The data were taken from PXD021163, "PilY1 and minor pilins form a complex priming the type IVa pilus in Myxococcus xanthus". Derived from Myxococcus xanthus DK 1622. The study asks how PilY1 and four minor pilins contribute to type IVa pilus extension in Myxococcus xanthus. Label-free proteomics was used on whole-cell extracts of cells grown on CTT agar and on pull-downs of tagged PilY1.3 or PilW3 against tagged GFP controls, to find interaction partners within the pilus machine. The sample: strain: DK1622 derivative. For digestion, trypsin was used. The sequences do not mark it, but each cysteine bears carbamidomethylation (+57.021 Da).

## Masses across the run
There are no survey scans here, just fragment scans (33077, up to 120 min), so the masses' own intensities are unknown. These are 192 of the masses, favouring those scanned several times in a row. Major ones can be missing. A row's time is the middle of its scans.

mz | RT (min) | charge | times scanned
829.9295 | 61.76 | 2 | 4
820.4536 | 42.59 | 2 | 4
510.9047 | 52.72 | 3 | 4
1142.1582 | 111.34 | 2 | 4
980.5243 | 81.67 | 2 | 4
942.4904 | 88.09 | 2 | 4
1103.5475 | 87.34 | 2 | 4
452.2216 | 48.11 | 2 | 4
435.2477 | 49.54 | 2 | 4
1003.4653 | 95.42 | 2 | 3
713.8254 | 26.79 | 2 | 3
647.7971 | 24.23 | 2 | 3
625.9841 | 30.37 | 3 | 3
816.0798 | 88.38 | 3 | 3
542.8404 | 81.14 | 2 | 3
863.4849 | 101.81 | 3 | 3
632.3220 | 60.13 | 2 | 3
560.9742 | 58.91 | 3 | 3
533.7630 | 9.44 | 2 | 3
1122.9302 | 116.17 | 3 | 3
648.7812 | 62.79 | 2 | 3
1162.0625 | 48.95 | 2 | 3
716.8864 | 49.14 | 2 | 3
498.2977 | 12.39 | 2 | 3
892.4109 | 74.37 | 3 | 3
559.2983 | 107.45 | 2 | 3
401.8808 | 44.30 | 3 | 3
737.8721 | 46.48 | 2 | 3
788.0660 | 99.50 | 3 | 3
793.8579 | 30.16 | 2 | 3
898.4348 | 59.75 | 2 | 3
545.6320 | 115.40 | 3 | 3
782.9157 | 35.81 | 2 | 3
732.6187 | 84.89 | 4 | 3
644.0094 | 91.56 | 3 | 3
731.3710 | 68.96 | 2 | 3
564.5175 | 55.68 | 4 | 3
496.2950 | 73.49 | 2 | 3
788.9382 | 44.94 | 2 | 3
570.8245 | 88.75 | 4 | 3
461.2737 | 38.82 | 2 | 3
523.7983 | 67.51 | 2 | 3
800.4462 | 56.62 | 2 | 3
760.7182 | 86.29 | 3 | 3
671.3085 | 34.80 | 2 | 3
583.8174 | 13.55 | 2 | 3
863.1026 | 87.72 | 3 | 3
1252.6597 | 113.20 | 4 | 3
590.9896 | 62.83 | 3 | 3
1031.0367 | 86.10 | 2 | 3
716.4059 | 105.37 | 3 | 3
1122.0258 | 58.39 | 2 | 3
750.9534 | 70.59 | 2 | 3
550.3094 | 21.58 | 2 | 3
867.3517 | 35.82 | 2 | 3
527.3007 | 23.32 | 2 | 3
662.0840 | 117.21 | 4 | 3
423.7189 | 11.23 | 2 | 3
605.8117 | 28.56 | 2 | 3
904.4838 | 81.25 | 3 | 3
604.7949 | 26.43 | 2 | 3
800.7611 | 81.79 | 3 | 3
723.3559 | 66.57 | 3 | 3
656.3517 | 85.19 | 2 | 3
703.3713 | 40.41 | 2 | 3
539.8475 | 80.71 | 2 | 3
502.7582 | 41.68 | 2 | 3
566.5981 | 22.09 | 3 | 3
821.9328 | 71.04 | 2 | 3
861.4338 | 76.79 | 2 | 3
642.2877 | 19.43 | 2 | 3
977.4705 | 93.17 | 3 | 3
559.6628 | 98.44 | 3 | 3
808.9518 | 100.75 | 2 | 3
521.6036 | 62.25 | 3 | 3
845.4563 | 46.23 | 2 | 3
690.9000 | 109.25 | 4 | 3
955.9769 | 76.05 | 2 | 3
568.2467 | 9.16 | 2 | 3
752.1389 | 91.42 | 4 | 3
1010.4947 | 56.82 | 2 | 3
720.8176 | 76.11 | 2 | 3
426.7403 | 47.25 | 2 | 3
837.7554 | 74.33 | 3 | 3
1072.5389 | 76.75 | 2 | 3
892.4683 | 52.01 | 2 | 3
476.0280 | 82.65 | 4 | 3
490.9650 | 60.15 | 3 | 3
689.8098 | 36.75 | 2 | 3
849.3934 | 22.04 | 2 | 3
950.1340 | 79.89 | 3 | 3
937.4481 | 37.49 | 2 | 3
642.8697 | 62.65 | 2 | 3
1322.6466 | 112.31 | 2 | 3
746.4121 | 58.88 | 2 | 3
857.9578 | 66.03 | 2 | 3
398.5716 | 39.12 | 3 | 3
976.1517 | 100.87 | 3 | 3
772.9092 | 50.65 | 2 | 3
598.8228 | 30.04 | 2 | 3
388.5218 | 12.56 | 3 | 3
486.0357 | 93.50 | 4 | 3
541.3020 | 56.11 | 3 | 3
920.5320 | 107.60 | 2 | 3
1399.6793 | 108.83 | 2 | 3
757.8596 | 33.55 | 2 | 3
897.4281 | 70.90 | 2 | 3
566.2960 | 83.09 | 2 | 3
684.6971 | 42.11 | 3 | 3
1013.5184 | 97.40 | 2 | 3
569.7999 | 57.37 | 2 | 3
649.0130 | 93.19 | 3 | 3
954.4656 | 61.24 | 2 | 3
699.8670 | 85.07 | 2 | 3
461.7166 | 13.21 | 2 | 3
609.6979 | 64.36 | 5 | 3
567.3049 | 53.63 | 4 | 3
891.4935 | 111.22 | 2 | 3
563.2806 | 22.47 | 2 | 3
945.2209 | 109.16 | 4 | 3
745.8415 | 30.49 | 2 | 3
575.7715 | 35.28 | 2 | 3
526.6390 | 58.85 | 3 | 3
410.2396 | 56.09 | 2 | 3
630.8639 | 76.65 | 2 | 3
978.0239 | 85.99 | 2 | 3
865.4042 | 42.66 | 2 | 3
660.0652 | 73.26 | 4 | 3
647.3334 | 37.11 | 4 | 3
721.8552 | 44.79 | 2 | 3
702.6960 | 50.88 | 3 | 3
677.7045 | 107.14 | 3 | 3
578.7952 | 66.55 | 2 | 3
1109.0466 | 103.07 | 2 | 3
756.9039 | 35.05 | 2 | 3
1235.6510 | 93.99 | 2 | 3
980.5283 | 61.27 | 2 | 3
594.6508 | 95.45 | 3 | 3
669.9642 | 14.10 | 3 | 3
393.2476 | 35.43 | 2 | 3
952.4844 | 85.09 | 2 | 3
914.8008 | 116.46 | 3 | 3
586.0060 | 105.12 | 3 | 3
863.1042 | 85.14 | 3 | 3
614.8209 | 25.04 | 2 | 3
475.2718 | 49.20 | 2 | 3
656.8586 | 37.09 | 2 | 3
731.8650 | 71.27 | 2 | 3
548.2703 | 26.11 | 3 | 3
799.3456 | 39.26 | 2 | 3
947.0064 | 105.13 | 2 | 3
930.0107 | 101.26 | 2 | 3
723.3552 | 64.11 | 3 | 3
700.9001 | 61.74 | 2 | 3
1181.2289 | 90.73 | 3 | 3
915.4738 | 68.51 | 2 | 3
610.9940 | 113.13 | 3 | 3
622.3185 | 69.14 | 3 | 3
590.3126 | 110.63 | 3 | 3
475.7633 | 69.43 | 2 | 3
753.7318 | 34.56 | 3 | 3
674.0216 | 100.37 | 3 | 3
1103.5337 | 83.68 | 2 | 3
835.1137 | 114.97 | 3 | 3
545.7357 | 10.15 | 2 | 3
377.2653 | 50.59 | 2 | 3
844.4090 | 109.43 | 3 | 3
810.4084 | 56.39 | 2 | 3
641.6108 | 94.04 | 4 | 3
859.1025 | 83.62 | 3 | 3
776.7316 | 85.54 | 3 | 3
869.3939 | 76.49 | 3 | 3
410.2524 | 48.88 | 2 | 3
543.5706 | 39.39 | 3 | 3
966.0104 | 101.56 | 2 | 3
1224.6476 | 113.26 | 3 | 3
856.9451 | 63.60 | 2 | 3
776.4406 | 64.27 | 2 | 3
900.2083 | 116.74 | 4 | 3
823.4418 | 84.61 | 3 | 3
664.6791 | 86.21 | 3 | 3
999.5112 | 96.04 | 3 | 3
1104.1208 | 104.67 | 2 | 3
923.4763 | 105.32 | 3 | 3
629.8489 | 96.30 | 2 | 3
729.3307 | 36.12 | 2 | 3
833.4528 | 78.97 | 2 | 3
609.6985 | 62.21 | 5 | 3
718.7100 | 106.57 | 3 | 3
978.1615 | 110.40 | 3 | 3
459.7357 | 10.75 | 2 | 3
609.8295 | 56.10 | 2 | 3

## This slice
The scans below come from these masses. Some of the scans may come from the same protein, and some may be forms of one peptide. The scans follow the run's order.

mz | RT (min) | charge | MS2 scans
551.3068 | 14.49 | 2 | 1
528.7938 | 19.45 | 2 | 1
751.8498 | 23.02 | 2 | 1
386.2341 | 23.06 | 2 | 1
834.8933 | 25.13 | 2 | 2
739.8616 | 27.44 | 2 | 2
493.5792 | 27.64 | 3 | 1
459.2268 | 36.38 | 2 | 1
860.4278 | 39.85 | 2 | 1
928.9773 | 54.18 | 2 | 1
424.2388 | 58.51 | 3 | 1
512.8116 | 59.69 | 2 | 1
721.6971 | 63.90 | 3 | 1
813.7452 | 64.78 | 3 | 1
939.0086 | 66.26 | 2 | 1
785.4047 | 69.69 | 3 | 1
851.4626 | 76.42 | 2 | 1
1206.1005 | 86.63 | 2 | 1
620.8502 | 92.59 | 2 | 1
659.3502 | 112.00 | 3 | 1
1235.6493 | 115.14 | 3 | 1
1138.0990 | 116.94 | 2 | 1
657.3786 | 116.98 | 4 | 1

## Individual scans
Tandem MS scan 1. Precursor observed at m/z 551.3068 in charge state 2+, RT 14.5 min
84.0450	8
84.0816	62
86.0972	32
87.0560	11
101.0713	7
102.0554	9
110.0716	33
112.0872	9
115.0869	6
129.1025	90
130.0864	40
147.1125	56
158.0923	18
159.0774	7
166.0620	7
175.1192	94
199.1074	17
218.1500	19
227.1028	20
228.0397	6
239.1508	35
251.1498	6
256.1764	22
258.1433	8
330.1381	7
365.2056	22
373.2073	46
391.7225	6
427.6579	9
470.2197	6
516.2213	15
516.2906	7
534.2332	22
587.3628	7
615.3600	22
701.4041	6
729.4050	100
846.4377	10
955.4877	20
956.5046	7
Proposed sequence: VRPYVNPEK (confidence 0.99)
Source protein: S1 RNA binding domain protein (MXAN_1391, Q1DCH5)
Assignments: y1 +K (147.11), y3 +PE (373.21), y7 (846.44), b2 +VR (256.18), b4 +PY (516.29), b5 +V (615.36), b6 +N (729.41), b6++ (365.21), b8 +PE (955.49), y1-H2O (129.10), y1-NH3 (130.09), y2-H2O (258.14), y4-NH3 (470.22), b2-NH3 (239.15), a5 (587.36), a6 (701.40), internal-PE-CO (199.11), internal-PE (227.10), Imm-E-H2O (84.05), Imm-K-NH3 (84.08), Imm-N (87.06), Imm-E (102.06), Imm-R-NH3 (112.09)

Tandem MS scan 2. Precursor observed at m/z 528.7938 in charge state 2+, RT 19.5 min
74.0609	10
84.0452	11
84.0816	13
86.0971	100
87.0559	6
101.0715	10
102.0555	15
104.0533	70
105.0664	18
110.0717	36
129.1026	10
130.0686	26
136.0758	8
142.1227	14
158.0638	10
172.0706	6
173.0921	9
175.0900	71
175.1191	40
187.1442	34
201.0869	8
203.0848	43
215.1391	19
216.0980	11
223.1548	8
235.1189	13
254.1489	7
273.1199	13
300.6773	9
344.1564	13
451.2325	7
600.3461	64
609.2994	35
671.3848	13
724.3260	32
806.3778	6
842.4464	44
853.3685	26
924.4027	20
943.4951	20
Proposed sequence: ITGNAPASGLR (confidence 0.99)
Source protein: Hydrolase (MXAN_5129, Q1D240)
Assignments: y1 +R (175.12), y6 (600.35), y6++ (300.68), y7 +A (671.38), y9 +GN (842.45), y10 +T (943.50), b2 +IT (215.14), b3-H2O (254.15), a2 (187.14), internal-ASG (216.10), internal-TGN (273.12), internal-TGNA (344.16), Imm-T (74.06), Imm-L/I (86.10), Imm-N (87.06)
Probable second peptide in the scan: MAEDGTFER [z=2] - b2 (203.08), y3 (451.23), y5 (609.30), y6 (724.33), y7 (853.37), y8 (924.40)

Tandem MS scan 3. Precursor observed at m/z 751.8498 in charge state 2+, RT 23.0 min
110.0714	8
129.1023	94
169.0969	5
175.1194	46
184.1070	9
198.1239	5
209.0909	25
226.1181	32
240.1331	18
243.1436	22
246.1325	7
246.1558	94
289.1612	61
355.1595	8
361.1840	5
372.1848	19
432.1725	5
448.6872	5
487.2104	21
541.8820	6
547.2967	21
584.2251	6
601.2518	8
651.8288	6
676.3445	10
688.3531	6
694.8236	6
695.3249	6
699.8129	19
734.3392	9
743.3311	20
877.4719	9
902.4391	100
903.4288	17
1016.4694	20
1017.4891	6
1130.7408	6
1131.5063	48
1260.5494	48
Proposed sequence: NKEDNPEEGALMR (confidence 0.99)
Source protein: Uncharacterized membrane protein STKORF319 (P96554)
Assignments: y1 +R (175.12), y5 (547.30), y6 +E (676.34), y8 +PE (902.44), y9 +N (1016.47), y10 +D (1131.51), y11 +E (1260.55), y12++ +K (694.82), b2 +NK (243.14), b3 +E (372.18), b4 +D (487.21), b5 +N (601.25), b2-NH3 (226.12), b3-NH3 (355.16), b5-NH3 (584.23), precursor-NH3++ (743.33), y12++ isotope (695.32)

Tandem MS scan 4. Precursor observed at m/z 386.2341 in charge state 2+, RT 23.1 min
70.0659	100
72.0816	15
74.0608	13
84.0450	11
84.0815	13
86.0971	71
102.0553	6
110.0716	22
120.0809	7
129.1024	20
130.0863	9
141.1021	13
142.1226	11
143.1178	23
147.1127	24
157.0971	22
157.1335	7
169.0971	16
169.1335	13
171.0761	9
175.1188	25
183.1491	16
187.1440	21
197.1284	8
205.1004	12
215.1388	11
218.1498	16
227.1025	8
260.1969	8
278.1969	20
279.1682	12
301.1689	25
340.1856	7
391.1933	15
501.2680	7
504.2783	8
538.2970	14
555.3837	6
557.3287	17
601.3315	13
Proposed sequence: LTPELAK (confidence 0.95)
Source protein: S1 RNA binding domain protein (MXAN_1391, Q1DCH5)
Assignments: y1 +K (147.11), y2 +A (218.15), y5 +PEL (557.33), y5++ (279.17), b2 +LT (215.14), y1-H2O (129.10), y1-NH3 (130.09), b2-H2O (197.13), a2 (187.14), internal-PE (227.10), internal-PEL (340.19), Imm-P (70.07), Imm-T (74.06), Imm-E-H2O (84.05), Imm-K-NH3 (84.08), Imm-L/I (86.10), Imm-E (102.06)

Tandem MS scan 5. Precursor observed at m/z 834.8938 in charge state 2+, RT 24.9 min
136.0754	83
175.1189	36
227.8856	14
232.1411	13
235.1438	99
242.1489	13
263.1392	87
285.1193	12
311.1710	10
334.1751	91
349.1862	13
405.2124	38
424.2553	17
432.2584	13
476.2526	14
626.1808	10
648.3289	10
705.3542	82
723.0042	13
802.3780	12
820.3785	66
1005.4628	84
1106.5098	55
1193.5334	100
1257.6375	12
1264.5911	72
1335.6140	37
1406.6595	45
Proposed sequence: YVAAASTGQDGSESLGR (confidence 0.99)
Source protein: Lipoprotein (MXAN_5392, Q1D1D4)
Assignments: y1 +R (175.12), y2 +G (232.14), y4 +SL (432.26), y6 +SE (648.33), y7 +G (705.35), y8 +D (820.38), y10 +GQ (1005.46), y11 +T (1106.51), y12 +S (1193.53), y13 +A (1264.59), y14 +A (1335.61), y15 +A (1406.66), b2 +YV (263.14), b3 +A (334.18), b4 +A (405.21), b5 +A (476.25), y8-H2O (802.38), a2 (235.14), internal-VAA (242.15), Imm-Y (136.08)

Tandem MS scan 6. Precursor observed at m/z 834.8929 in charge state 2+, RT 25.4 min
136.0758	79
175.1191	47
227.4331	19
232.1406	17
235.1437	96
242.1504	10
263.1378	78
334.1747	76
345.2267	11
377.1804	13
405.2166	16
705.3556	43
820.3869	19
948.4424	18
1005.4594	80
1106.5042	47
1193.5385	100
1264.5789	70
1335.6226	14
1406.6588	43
Same precursor as scan 5. Recurring here: that scan's y7, y8, y10, y11, y12, y13, y14 and y15.
Proposed sequence: YVAAASTGQDGSESLGR (confidence 0.99)
Source protein: Lipoprotein (MXAN_5392, Q1D1D4)
Assignments: y1 +R (175.12), y2 +G (232.14), y3 +L (345.23), y7 (705.36), y8 +D (820.39), y9 +Q (948.44), y10 +G (1005.46), y11 +T (1106.50), y12 +S (1193.54), y13 +A (1264.58), y14 +A (1335.62), y15 +A (1406.66), b2 +YV (263.14), b3 +A (334.17), b4 +A (405.22), a2 (235.14), internal-VAA (242.15), Imm-Y (136.08)

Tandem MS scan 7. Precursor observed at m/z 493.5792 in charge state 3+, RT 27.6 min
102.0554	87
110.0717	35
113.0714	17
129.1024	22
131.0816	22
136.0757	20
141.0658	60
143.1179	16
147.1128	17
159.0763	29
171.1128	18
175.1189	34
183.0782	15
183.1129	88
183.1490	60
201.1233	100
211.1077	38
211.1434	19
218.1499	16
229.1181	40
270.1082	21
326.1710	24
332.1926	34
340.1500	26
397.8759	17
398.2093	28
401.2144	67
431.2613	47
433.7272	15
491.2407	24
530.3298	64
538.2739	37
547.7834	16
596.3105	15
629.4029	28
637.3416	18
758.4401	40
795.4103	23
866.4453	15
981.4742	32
Proposed sequence: GTEPLDASAVHPER (confidence 0.99)
Source protein: S1 RNA binding domain protein (MXAN_1391, Q1DCH5)
Assignments: y1 +R (175.12), y3 +PE (401.21), y4 +H (538.27), y5 +V (637.34), y7 +SA (795.41), y7++ (398.21), y8 +A (866.45), y8++ (433.73), y9 +D (981.47), y9++ (491.24), y10++ +L (547.78), y11++ +P (596.31), y11+++ (397.88), b2 +GT (159.08), b2-H2O (141.07), b3-H2O (270.11), a2 (131.08), internal-PLD (326.17), Imm-E (102.06), Imm-H (110.07)

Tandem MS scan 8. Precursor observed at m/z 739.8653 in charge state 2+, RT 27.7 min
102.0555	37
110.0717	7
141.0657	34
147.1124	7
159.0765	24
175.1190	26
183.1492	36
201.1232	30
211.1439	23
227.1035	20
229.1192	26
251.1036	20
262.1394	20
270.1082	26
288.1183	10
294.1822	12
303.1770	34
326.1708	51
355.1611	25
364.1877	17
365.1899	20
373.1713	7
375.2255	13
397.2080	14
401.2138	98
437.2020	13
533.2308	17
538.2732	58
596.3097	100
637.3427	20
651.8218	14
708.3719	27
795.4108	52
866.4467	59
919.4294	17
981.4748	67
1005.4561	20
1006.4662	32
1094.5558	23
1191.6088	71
Same neutral mass as scan 7, at another charge and at about the same time. The peaks in common include that scan's y1, y3, y4, y5, y7, y8, y9 and y11++.
Proposed sequence: GTEPLDASAVHPER (confidence 0.99)
Source protein: S1 RNA binding domain protein (MXAN_1391, Q1DCH5)
Assignments: y1 +R (175.12), y3 +PE (401.21), y4 +H (538.27), y5 +V (637.34), y6 +A (708.37), y7 +S (795.41), y8 +A (866.45), y9 +D (981.47), y10 +L (1094.56), y11 +P (1191.61), y11++ (596.31), b2 +GT (159.08), b3 +E (288.12), y12-H2O++ (651.82), b2-H2O (141.07), b3-H2O (270.11), internal-PL-CO (183.15), internal-LD-CO (201.12), internal-PL (211.14), internal-EP (227.10), internal-LD (229.12), internal-PLD (326.17), internal-PLDA (397.21), Imm-E (102.06), Imm-H (110.07)

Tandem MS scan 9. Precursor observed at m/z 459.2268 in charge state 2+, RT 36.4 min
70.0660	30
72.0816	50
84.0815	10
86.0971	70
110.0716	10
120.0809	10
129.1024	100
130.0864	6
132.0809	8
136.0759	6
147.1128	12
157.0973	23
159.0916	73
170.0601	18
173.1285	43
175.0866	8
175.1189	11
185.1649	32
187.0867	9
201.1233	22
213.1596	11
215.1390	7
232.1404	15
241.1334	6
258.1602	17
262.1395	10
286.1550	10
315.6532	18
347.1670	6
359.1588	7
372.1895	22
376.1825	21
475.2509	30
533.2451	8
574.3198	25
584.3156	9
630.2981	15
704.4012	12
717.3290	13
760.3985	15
Proposed sequence: SLSPWDGR (confidence 0.99)
Source protein: Lipoprotein (MXAN_5392, Q1D1D4)
Assignments: y1 +R (175.12), y2 +G (232.14), y3 +D (347.17), y4 +W (533.25), y5 +P (630.30), y5++ (315.65), y6 +S (717.33), b2 +SL (201.12), a2 (173.13), Imm-P (70.07), Imm-L/I (86.10), Imm-W (159.09)

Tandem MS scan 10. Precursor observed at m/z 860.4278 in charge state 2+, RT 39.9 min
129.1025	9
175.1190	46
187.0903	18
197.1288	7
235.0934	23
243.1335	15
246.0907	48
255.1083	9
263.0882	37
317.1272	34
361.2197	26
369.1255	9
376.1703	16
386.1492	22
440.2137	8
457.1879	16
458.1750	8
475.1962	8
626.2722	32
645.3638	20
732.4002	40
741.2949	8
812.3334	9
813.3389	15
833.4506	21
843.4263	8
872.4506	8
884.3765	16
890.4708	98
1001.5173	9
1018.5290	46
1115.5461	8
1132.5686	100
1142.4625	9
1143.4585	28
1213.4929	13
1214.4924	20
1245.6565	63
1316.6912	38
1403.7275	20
Proposed sequence: MNASALNQGTSGNLSVR (confidence 0.99)
Source protein: L-fuculose phosphate aldolase (fucA, Q1CYL5)
Assignments: y1 +R (175.12), y3 +SV (361.22), y6 +GNL (645.36), y7 +S (732.40), y8 +T (833.45), y9 +G (890.47), y10 +Q (1018.53), y11 +N (1132.57), y12 +L (1245.66), y13 +A (1316.69), y14 +S (1403.73), b2 +MN (246.09), b3 +A (317.13), b5 +SA (475.20), y9-H2O (872.45), y11-NH3 (1115.55), b4-H2O (386.15), b5-H2O (457.19), b5-NH3 (458.18)
Probable second peptide in the scan: MMLEAGSDAADYQCR [z=2] - b2 (263.09), b3 (376.17), y4 (626.27), y5 (741.29), y6 (812.33), y11 (1213.49)

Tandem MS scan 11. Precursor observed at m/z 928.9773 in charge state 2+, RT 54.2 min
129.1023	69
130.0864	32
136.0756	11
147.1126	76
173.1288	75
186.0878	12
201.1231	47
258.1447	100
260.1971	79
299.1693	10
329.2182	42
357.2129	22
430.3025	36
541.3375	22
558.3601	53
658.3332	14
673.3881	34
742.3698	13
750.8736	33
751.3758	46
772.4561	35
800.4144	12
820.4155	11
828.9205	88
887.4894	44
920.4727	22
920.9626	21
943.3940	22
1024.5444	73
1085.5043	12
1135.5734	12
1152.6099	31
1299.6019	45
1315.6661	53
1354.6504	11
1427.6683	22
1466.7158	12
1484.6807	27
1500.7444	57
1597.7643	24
Proposed sequence: SIGVGQYQHDVDQGLLK (confidence 0.99)
Source protein: S1 RNA binding domain protein (MXAN_1391, Q1DCH5)
Assignments: y1 +K (147.11), y2 +L (260.20), y4 +GL (430.30), y5 +Q (558.36), y6 +D (673.39), y7 +V (772.46), y8 +D (887.49), y9 +H (1024.54), y10 +Q (1152.61), y11 +Y (1315.67), y11++ (658.33), y13 +GQ (1500.74), y13++ (750.87), y14++ +V (800.41), y15++ +G (828.92), b2 +SI (201.12), b3 +G (258.14), b4 +V (357.21), b10 (1085.50), b12 +VD (1299.60), b13 +Q (1427.67), b14 +G (1484.68), b15 +L (1597.76), y1-H2O (129.10), y1-NH3 (130.09), y5-NH3 (541.34), y10-NH3 (1135.57), y13-NH3++ (742.37), y15-NH3++ (820.42), a2 (173.13), a4 (329.22), precursor-NH3++ (920.47), internal-GQ (186.09), internal-QGL (299.17), Imm-Y (136.08), y13++ isotope (751.38)

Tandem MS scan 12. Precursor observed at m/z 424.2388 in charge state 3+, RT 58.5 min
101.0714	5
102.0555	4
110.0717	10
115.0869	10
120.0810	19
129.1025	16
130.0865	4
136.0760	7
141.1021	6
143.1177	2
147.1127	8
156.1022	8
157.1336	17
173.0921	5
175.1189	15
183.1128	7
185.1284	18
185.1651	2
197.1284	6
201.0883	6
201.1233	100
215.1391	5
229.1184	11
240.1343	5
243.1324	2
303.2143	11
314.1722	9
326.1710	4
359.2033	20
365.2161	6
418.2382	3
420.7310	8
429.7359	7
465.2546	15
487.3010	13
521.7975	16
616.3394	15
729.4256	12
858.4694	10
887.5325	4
Proposed sequence: DILAELEKPSR (confidence 0.99)
Source protein: S1 RNA binding domain protein (MXAN_1391, Q1DCH5)
Assignments: y1 +R (175.12), y3 +PS (359.20), y4 +K (487.30), y5 +E (616.34), y6 +L (729.43), y6++ (365.22), y7 +E (858.47), y7++ (429.74), y8++ +A (465.25), y9++ +L (521.80), b2 +DI (229.12), y7-H2O++ (420.73), a2 (201.12), precursor-H2O+++ (418.24), internal-LA-CO (157.13), internal-AE-CO (173.09), internal-LA (185.13), internal-AE (201.09), internal-EL-CO (215.14), internal-EL (243.13), internal-LAE (314.17), Imm-E (102.06)

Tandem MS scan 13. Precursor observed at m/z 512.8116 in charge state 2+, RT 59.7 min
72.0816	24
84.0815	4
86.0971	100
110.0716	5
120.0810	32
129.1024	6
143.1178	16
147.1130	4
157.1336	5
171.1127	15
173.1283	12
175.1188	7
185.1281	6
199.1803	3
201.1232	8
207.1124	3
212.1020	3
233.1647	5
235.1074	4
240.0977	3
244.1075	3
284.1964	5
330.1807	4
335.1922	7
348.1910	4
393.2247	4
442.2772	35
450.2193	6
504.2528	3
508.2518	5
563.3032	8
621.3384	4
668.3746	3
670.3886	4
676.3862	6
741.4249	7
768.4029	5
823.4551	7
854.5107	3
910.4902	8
Proposed sequence: AVLALDPGLR (confidence 0.99)
Source protein: S1 RNA binding domain protein (MXAN_1391, Q1DCH5)
Assignments: y1 +R (175.12), y4 +PGL (442.28), y6 +LD (670.39), y7 +A (741.42), y8 +L (854.51), b2 +AV (171.11), b3 +L (284.20), a2 (143.12), internal-LA-CO (157.13), internal-LA (185.13), Imm-V (72.08), Imm-L/I (86.10)
Probable second peptide in the scan: ISFLIDSTK [z=2] - y1 (147.11), b2 (201.12), y3 (335.19), b3 (348.19), y4 (450.22), y5 (563.30), y6 (676.39), y7 (823.46), y8 (910.49)

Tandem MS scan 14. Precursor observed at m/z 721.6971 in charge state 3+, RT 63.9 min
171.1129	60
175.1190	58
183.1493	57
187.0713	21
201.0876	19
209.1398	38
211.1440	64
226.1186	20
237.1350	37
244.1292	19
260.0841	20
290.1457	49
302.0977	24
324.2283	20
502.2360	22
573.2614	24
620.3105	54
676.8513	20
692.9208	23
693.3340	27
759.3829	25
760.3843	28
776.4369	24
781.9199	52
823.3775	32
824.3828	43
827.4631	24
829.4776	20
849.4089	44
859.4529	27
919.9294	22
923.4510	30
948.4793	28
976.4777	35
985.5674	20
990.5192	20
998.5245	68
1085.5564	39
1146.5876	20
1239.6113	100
Proposed sequence: VAEDGEPLLPGHVYLAPDDR (confidence 0.99)
Source protein: Protein-glutamate methylesterase/protein-glutamine glutaminase 4 (cheB4, Q1CX06)
Assignments: y1 +R (175.12), y2 +D (290.15), y5 +APD (573.26), y7 +YL (849.41), y8 +V (948.48), y11 +PGH (1239.61), y11++ (620.31), y12++ +L (676.85), y14++ +PL (781.92), b2 +VA (171.11), internal-PL-CO (183.15), internal-GE (187.07), internal-AE (201.09), internal-HV-CO (209.14), internal-PL (211.14), internal-HV (237.14), internal-EDG (302.10), internal-PLL (324.23)

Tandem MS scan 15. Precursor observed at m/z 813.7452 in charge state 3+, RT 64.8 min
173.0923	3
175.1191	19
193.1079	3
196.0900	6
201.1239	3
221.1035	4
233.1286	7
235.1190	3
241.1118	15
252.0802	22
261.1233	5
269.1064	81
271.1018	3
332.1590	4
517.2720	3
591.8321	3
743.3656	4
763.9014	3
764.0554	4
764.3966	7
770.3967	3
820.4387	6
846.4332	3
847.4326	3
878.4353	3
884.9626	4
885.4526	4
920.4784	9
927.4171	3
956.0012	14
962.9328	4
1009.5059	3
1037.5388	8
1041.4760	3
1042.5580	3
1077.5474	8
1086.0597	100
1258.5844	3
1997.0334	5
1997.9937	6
Proposed sequence: MHPYAAELSQELGLRPEQVDR (confidence 0.99)
Source protein: S1 RNA binding domain protein (MXAN_1391, Q1DCH5)
Assignments: y1 +R (175.12), y4 +QVD (517.27), y6 +PE (743.37), y10++ (591.83), y13++ +SQE (763.90), y14++ +L (820.44), y15++ +E (884.96), y16++ +A (920.48), y17++ +A (956.00), y18++ +Y (1037.54), y19++ +P (1086.06), b2 +MH (269.11), y19-NH3++ (1077.55), a2 (241.11), internal-LS (201.12), internal-PY-CO (233.13), internal-HP (235.12), internal-PY (261.12), internal-PYA (332.16)

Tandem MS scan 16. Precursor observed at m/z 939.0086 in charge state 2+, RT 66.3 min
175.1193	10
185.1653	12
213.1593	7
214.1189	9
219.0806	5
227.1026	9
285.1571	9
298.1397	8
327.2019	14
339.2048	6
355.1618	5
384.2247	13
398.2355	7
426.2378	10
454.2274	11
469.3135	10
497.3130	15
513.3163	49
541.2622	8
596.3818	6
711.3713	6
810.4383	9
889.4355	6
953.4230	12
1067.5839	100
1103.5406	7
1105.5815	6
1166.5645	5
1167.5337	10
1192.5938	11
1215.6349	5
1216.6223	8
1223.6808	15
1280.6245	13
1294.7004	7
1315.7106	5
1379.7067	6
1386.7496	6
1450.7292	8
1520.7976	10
Proposed sequence: LGVSPEAGVPAASIDPAAVR (confidence 0.90)
Source protein: Hydrolase (MXAN_5129, Q1D240)
Assignments: y1 +R (175.12), y5 (513.32), y11 (1067.58), y13 +GV (1223.68), y14 +A (1294.70), y16 +PE (1520.80), b8 (711.37), b9 +V (810.44), b4-H2O (339.20), internal-PE (227.10), internal-PEA (298.14), internal-PEAG (355.16), internal-PEAGV (454.23)
Probable second peptide in the scan: LVGGVAVINVGAATETEM[Oxidation]K [z=2] - b2 (213.16), b4 (327.20), b6 (497.31), b7 (596.38), y9 (953.42)

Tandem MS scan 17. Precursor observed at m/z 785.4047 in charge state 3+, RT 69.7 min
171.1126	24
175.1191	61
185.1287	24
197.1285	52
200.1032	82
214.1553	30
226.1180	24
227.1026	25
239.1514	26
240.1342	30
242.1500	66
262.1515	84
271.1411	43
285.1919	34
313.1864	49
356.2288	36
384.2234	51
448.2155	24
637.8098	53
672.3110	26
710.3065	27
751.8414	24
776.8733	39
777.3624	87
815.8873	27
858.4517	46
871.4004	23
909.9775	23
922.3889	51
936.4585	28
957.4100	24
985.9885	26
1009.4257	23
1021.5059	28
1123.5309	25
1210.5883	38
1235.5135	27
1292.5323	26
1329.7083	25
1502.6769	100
Proposed sequence: AGALAVLQKPLGPESPDFDADSR (confidence 0.99)
Source protein: Protein-glutamate methylesterase/protein-glutamine glutaminase 4 (cheB4, Q1CX06)
Assignments: y1 +R (175.12), y2 +S (262.15), y4 +AD (448.22), y6 +FD (710.31), y8 +PD (922.39), y9 +S (1009.43), y11 +PE (1235.51), y12 +G (1292.53), y14 +PL (1502.68), y14++ (751.84), y15++ +K (815.89), y17++ +LQ (936.46), y18++ +V (985.99), y19++ +A (1021.51), b3 +AGA (200.10), b4 +L (313.19), b5 +A (384.22), y16-NH3++ (871.40), a4 (285.19), a5 (356.23), internal-AV (171.11), internal-AL (185.13), internal-LQ-CO (214.16), internal-PE (227.10), internal-LQ (242.15)

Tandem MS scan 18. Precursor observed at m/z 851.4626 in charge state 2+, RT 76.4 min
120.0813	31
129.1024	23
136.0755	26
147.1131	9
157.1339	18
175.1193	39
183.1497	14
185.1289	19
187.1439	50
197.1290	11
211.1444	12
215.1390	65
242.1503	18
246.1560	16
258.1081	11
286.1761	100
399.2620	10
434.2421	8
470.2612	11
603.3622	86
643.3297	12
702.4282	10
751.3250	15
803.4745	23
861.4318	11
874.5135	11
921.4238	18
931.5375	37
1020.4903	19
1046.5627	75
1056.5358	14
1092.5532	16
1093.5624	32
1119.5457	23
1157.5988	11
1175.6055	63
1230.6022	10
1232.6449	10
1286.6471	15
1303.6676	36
Proposed sequence: TLALQEDGATVPFIAR (confidence 0.99)
Source protein: S1 RNA binding domain protein (MXAN_1391, Q1DCH5)
Assignments: y1 +R (175.12), y2 +A (246.16), y5 +PFI (603.36), y6 +V (702.43), y7 +T (803.47), y8 +A (874.51), y9 +G (931.54), y10 +D (1046.56), y11 +E (1175.61), y12 +Q (1303.67), b2 +TL (215.14), b3 +A (286.18), b4 +L (399.26), y11-H2O (1157.60), y12-NH3 (1286.65), y12-H2O++ (643.33), b2-H2O (197.13), a2 (187.14), internal-LA-CO (157.13), internal-LA (185.13), internal-LQ (242.15), internal-QE (258.11), Imm-F (120.08)

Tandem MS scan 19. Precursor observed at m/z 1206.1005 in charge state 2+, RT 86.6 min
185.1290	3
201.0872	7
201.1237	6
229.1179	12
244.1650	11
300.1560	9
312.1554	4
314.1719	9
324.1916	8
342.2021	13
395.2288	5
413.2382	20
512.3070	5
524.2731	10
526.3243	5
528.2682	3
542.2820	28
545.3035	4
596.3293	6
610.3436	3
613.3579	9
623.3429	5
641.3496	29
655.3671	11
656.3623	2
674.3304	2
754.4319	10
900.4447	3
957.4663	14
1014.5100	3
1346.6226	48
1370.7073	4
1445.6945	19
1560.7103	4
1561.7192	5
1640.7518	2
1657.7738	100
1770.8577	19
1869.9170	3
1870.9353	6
Proposed sequence: EVLAEVLPDVPYEGPEEEQLR (confidence 0.99)
Source protein: ATP-dependent protease La (LON) domain protein (MXAN_6852, Q1CXA4)
Assignments: y4 (545.30), y7 +PEE (900.44), y8 +G (957.47), y11 +PYE (1346.62), y12 +V (1445.69), y13 +D (1560.71), y14 +P (1657.77), y15 +L (1770.86), y16 +V (1869.92), b2 +EV (229.12), b3 +L (342.20), b4 +A (413.24), b5 +E (542.28), b6 +V (641.35), b7 +L (754.43), y4-NH3 (528.27), y14-NH3 (1640.75), b3-H2O (324.19), b4-H2O (395.23), b5-H2O (524.27), b6-H2O (623.34), a2 (201.12), a6 (613.36), internal-LA (185.13), internal-AE (201.09), internal-AEV (300.16), internal-PDV (312.16), internal-LAE (314.17), y13 isotope (1561.72)

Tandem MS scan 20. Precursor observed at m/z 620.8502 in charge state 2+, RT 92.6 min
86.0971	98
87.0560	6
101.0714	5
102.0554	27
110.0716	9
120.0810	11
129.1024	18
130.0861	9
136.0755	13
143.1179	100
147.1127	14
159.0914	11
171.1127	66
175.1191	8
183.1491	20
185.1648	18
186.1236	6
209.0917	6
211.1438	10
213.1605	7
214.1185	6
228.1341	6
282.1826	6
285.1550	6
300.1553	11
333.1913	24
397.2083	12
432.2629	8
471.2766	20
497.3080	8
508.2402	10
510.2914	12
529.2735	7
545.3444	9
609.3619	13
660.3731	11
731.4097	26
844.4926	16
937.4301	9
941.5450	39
Proposed sequence: GLEPLADLVWK (confidence 0.99)
Source protein: S1 RNA binding domain protein (MXAN_1391, Q1DCH5)
Assignments: y1 +K (147.11), y2 +W (333.19), y3 +V (432.26), y4 +L (545.34), y5 +D (660.37), y6 +A (731.41), y7 +L (844.49), y8 +P (941.55), y8++ (471.28), b2 +GL (171.11), b3 +E (300.16), b4 +P (397.21), b5 +L (510.29), y1-H2O (129.10), y1-NH3 (130.09), a2 (143.12), internal-PL-CO (183.15), internal-LV-CO (185.16), internal-PL (211.14), internal-LV (213.16), internal-PLA (282.18), internal-PLADLV (609.36), Imm-L/I (86.10), Imm-E (102.06), Imm-W (159.09)

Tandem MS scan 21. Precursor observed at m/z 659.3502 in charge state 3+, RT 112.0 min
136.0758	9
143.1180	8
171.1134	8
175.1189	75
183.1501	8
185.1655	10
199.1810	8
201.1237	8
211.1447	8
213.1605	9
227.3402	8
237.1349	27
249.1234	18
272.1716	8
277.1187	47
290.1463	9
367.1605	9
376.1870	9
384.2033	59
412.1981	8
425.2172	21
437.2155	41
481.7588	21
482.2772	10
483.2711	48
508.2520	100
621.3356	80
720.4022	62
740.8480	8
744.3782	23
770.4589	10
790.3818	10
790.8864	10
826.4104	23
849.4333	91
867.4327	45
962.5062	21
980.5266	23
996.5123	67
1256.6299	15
Proposed sequence: VHFVPDATIFEVLAFDR (confidence 0.99)
Source protein: DNA topoisomerase (ATP-hydrolyzing) (MXAN_5971, Q1CZR7)
Assignments: y1 +R (175.12), y2 +D (290.15), y3 +F (437.22), y4 +A (508.25), y5 +L (621.34), y6 +V (720.40), y8 +FE (996.51), b2 +VH (237.13), b3 +F (384.20), b4 +V (483.27), b8 (867.43), b9 +I (980.53), b11 +FE (1256.63), b8-H2O++ (425.22), b9-H2O (962.51), b9-H2O++ (481.76), internal-VL-CO (185.17), internal-VL (213.16), internal-FE-CO (249.12), internal-FE (277.12), internal-FEV (376.19)

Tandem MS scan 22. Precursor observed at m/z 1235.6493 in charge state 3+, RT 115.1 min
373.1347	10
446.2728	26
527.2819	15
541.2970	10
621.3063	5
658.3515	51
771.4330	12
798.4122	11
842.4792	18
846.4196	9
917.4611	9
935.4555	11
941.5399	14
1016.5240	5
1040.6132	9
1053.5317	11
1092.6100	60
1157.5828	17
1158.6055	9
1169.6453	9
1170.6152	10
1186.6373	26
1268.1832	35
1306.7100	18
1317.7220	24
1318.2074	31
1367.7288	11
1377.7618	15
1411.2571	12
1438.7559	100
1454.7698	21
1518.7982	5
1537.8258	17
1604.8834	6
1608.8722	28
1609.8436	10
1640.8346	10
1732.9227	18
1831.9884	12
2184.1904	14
Proposed sequence: ILAQDEQSSVVYGMPGVVVGANLAHEVVALPDLASR (confidence 0.99)
Source protein: Protein-glutamate methylesterase/protein-glutamine glutaminase 4 (cheB4, Q1CX06)
Assignments: y4 (446.27), y6 +PD (658.35), y7 +L (771.43), y8 +A (842.48), y9 +V (941.54), y10 +V (1040.61), y11 +E (1169.65), y12 +H (1306.71), y13 +A (1377.76), y15 +NL (1604.88), y17 +GA (1732.92), y18 +V (1831.99), y22 (2184.19), y22++ (1092.61), y24++ +GM (1186.64), y25++ +Y (1268.18), y26++ +V (1317.72), b5 (541.30), b7 +EQ (798.41), b11 (1170.62), b10-H2O (1053.53), internal-QDE (373.13)

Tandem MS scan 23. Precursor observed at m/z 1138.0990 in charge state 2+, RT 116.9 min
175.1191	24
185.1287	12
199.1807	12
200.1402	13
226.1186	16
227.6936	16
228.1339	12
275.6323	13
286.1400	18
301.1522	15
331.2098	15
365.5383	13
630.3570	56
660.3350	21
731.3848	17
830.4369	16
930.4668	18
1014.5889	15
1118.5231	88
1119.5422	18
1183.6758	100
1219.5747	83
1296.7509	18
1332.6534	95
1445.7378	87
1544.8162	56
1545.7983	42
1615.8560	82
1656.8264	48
Proposed sequence: AYGPASLAVILTGMGQDGLEGVR (confidence 0.90)
Source protein: Protein-glutamate methylesterase/protein-glutamine glutaminase 4 (cheB4, Q1CX06)
Assignments: y1 +R (175.12), y3 +GV (331.21), y6 +GLE (630.36), y9 +GQD (930.47), y11 +GM (1118.52), y12 +T (1219.57), y13 +L (1332.65), y14 +I (1445.74), y15 +V (1544.82), y16 +A (1615.86), b7 (660.34), b8 +A (731.38), b9 +V (830.44), internal-LA (185.13), internal-GPA (226.12), internal-DGL (286.14)

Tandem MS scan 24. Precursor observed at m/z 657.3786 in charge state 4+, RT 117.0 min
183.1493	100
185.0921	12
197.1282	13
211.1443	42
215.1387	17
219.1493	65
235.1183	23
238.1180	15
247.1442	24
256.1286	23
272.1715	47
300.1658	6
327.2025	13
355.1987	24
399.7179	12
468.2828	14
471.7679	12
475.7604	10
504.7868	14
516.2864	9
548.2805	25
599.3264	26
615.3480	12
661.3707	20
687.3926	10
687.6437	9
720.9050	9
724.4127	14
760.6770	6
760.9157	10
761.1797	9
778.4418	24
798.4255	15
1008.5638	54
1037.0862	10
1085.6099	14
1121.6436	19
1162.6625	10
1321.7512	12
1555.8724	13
Proposed sequence: VFPLPSAVLFPHTVIPLHIFEPR (confidence 0.99)
Source protein: ATP-dependent protease La (LON) domain protein (MXAN_6852, Q1CXA4)
Assignments: y2 +PR (272.17), y4 +FE (548.28), y5 +I (661.37), y6 +H (798.43), y6++ (399.72), y8 +PL (1008.56), y8++ (504.79), y9 +I (1121.64), y11 +TV (1321.75), y13 +PH (1555.87), y13++ (778.44), y18++ (1037.09), y19++ +P (1085.61), b2 +VF (247.14), y12-H2O++ (720.91), a2 (219.15), internal-PL-CO (183.15), internal-PS (185.09), internal-PL (211.14), internal-PH (235.12), internal-PSA-H2O (238.12), internal-PSA (256.13), internal-PSAV (355.20), internal-PSAVL (468.28), internal-PSAVLF (615.35)

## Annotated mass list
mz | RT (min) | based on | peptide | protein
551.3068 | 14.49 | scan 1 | VRPYVNPEK | S1 RNA binding domain protein (Q1DCH5)
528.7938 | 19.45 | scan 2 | ITGNAPASGLR | Hydrolase (Q1D240)
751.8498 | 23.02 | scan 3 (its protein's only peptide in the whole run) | NKEDNPEEGALMR | Uncharacterized membrane protein STKORF319 (P96554) (rests on one peptide)
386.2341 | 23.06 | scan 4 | LTPELAK | S1 RNA binding domain protein (Q1DCH5)
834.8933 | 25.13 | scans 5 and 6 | YVAAASTGQDGSESLGR | Lipoprotein (Q1D1D4)
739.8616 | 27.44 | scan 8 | GTEPLDASAVHPER | S1 RNA binding domain protein (Q1DCH5)
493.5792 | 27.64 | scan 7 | GTEPLDASAVHPER | S1 RNA binding domain protein (Q1DCH5)
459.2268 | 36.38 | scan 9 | SLSPWDGR | Lipoprotein (Q1D1D4)
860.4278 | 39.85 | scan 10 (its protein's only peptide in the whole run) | MNASALNQGTSGNLSVR | fucA (rests on one peptide)
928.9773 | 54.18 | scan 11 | SIGVGQYQHDVDQGLLK | S1 RNA binding domain protein (Q1DCH5)
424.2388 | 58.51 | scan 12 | DILAELEKPSR | S1 RNA binding domain protein (Q1DCH5)
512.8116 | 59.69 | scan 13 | AVLALDPGLR | S1 RNA binding domain protein (Q1DCH5)
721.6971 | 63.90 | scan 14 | VAEDGEPLLPGHVYLAPDDR | cheB4
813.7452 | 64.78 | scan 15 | MHPYAAELSQELGLRPEQVDR | S1 RNA binding domain protein (Q1DCH5)
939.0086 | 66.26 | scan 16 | LGVSPEAGVPAASIDPAAVR | Hydrolase (Q1D240)
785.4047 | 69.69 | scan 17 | AGALAVLQKPLGPESPDFDADSR | cheB4
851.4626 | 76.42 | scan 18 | TLALQEDGATVPFIAR | S1 RNA binding domain protein (Q1DCH5)
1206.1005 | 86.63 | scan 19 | EVLAEVLPDVPYEGPEEEQLR | ATP-dependent protease La (LON) domain protein (Q1CXA4)
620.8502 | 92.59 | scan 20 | GLEPLADLVWK | S1 RNA binding domain protein (Q1DCH5)
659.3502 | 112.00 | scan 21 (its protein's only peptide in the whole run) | VHFVPDATIFEVLAFDR | DNA topoisomerase (ATP-hydrolyzing) (Q1CZR7) (rests on one peptide)
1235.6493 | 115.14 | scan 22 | ILAQDEQSSVVYGMPGVVVGANLAHEVVALPDLASR | cheB4
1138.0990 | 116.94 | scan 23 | AYGPASLAVILTGMGQDGLEGVR | cheB4
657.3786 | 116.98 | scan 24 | VFPLPSAVLFPHTVIPLHIFEPR | ATP-dependent protease La (LON) domain protein (Q1CXA4)

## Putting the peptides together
- Scans 1, 4, 7, 8, 11, 12, 13, 15, 18 and 20: 9 peptides of S1 RNA binding domain protein (MXAN_1391, Q1DCH5). These scans cover residues 1-37, 81-87, 120-130, 143-151, 320-329, 457-473, 551-564 and 609-619 of its 783 residues.
- Scans 2 and 16: 2 peptides of Hydrolase (MXAN_5129, Q1D240). These scans cover residues 256-286 of its 662 residues.
- Scans 5, 6 and 9: 2 peptides of Lipoprotein (MXAN_5392, Q1D1D4). These scans cover residues 111-127 and 460-467 of its 476 residues.
- Scans 14, 17, 22 and 23: 4 peptides of Protein-glutamate methylesterase/protein-glutamine glutaminase 4 (cheB4, Q1CX06). These scans cover residues 101-123, 222-241, 276-298 and 307-342 of its 353 residues.
- Scans 19 and 24: 2 peptides of ATP-dependent protease La (LON) domain protein (MXAN_6852, Q1CXA4). These scans cover residues 19-41 and 119-139 of its 221 residues.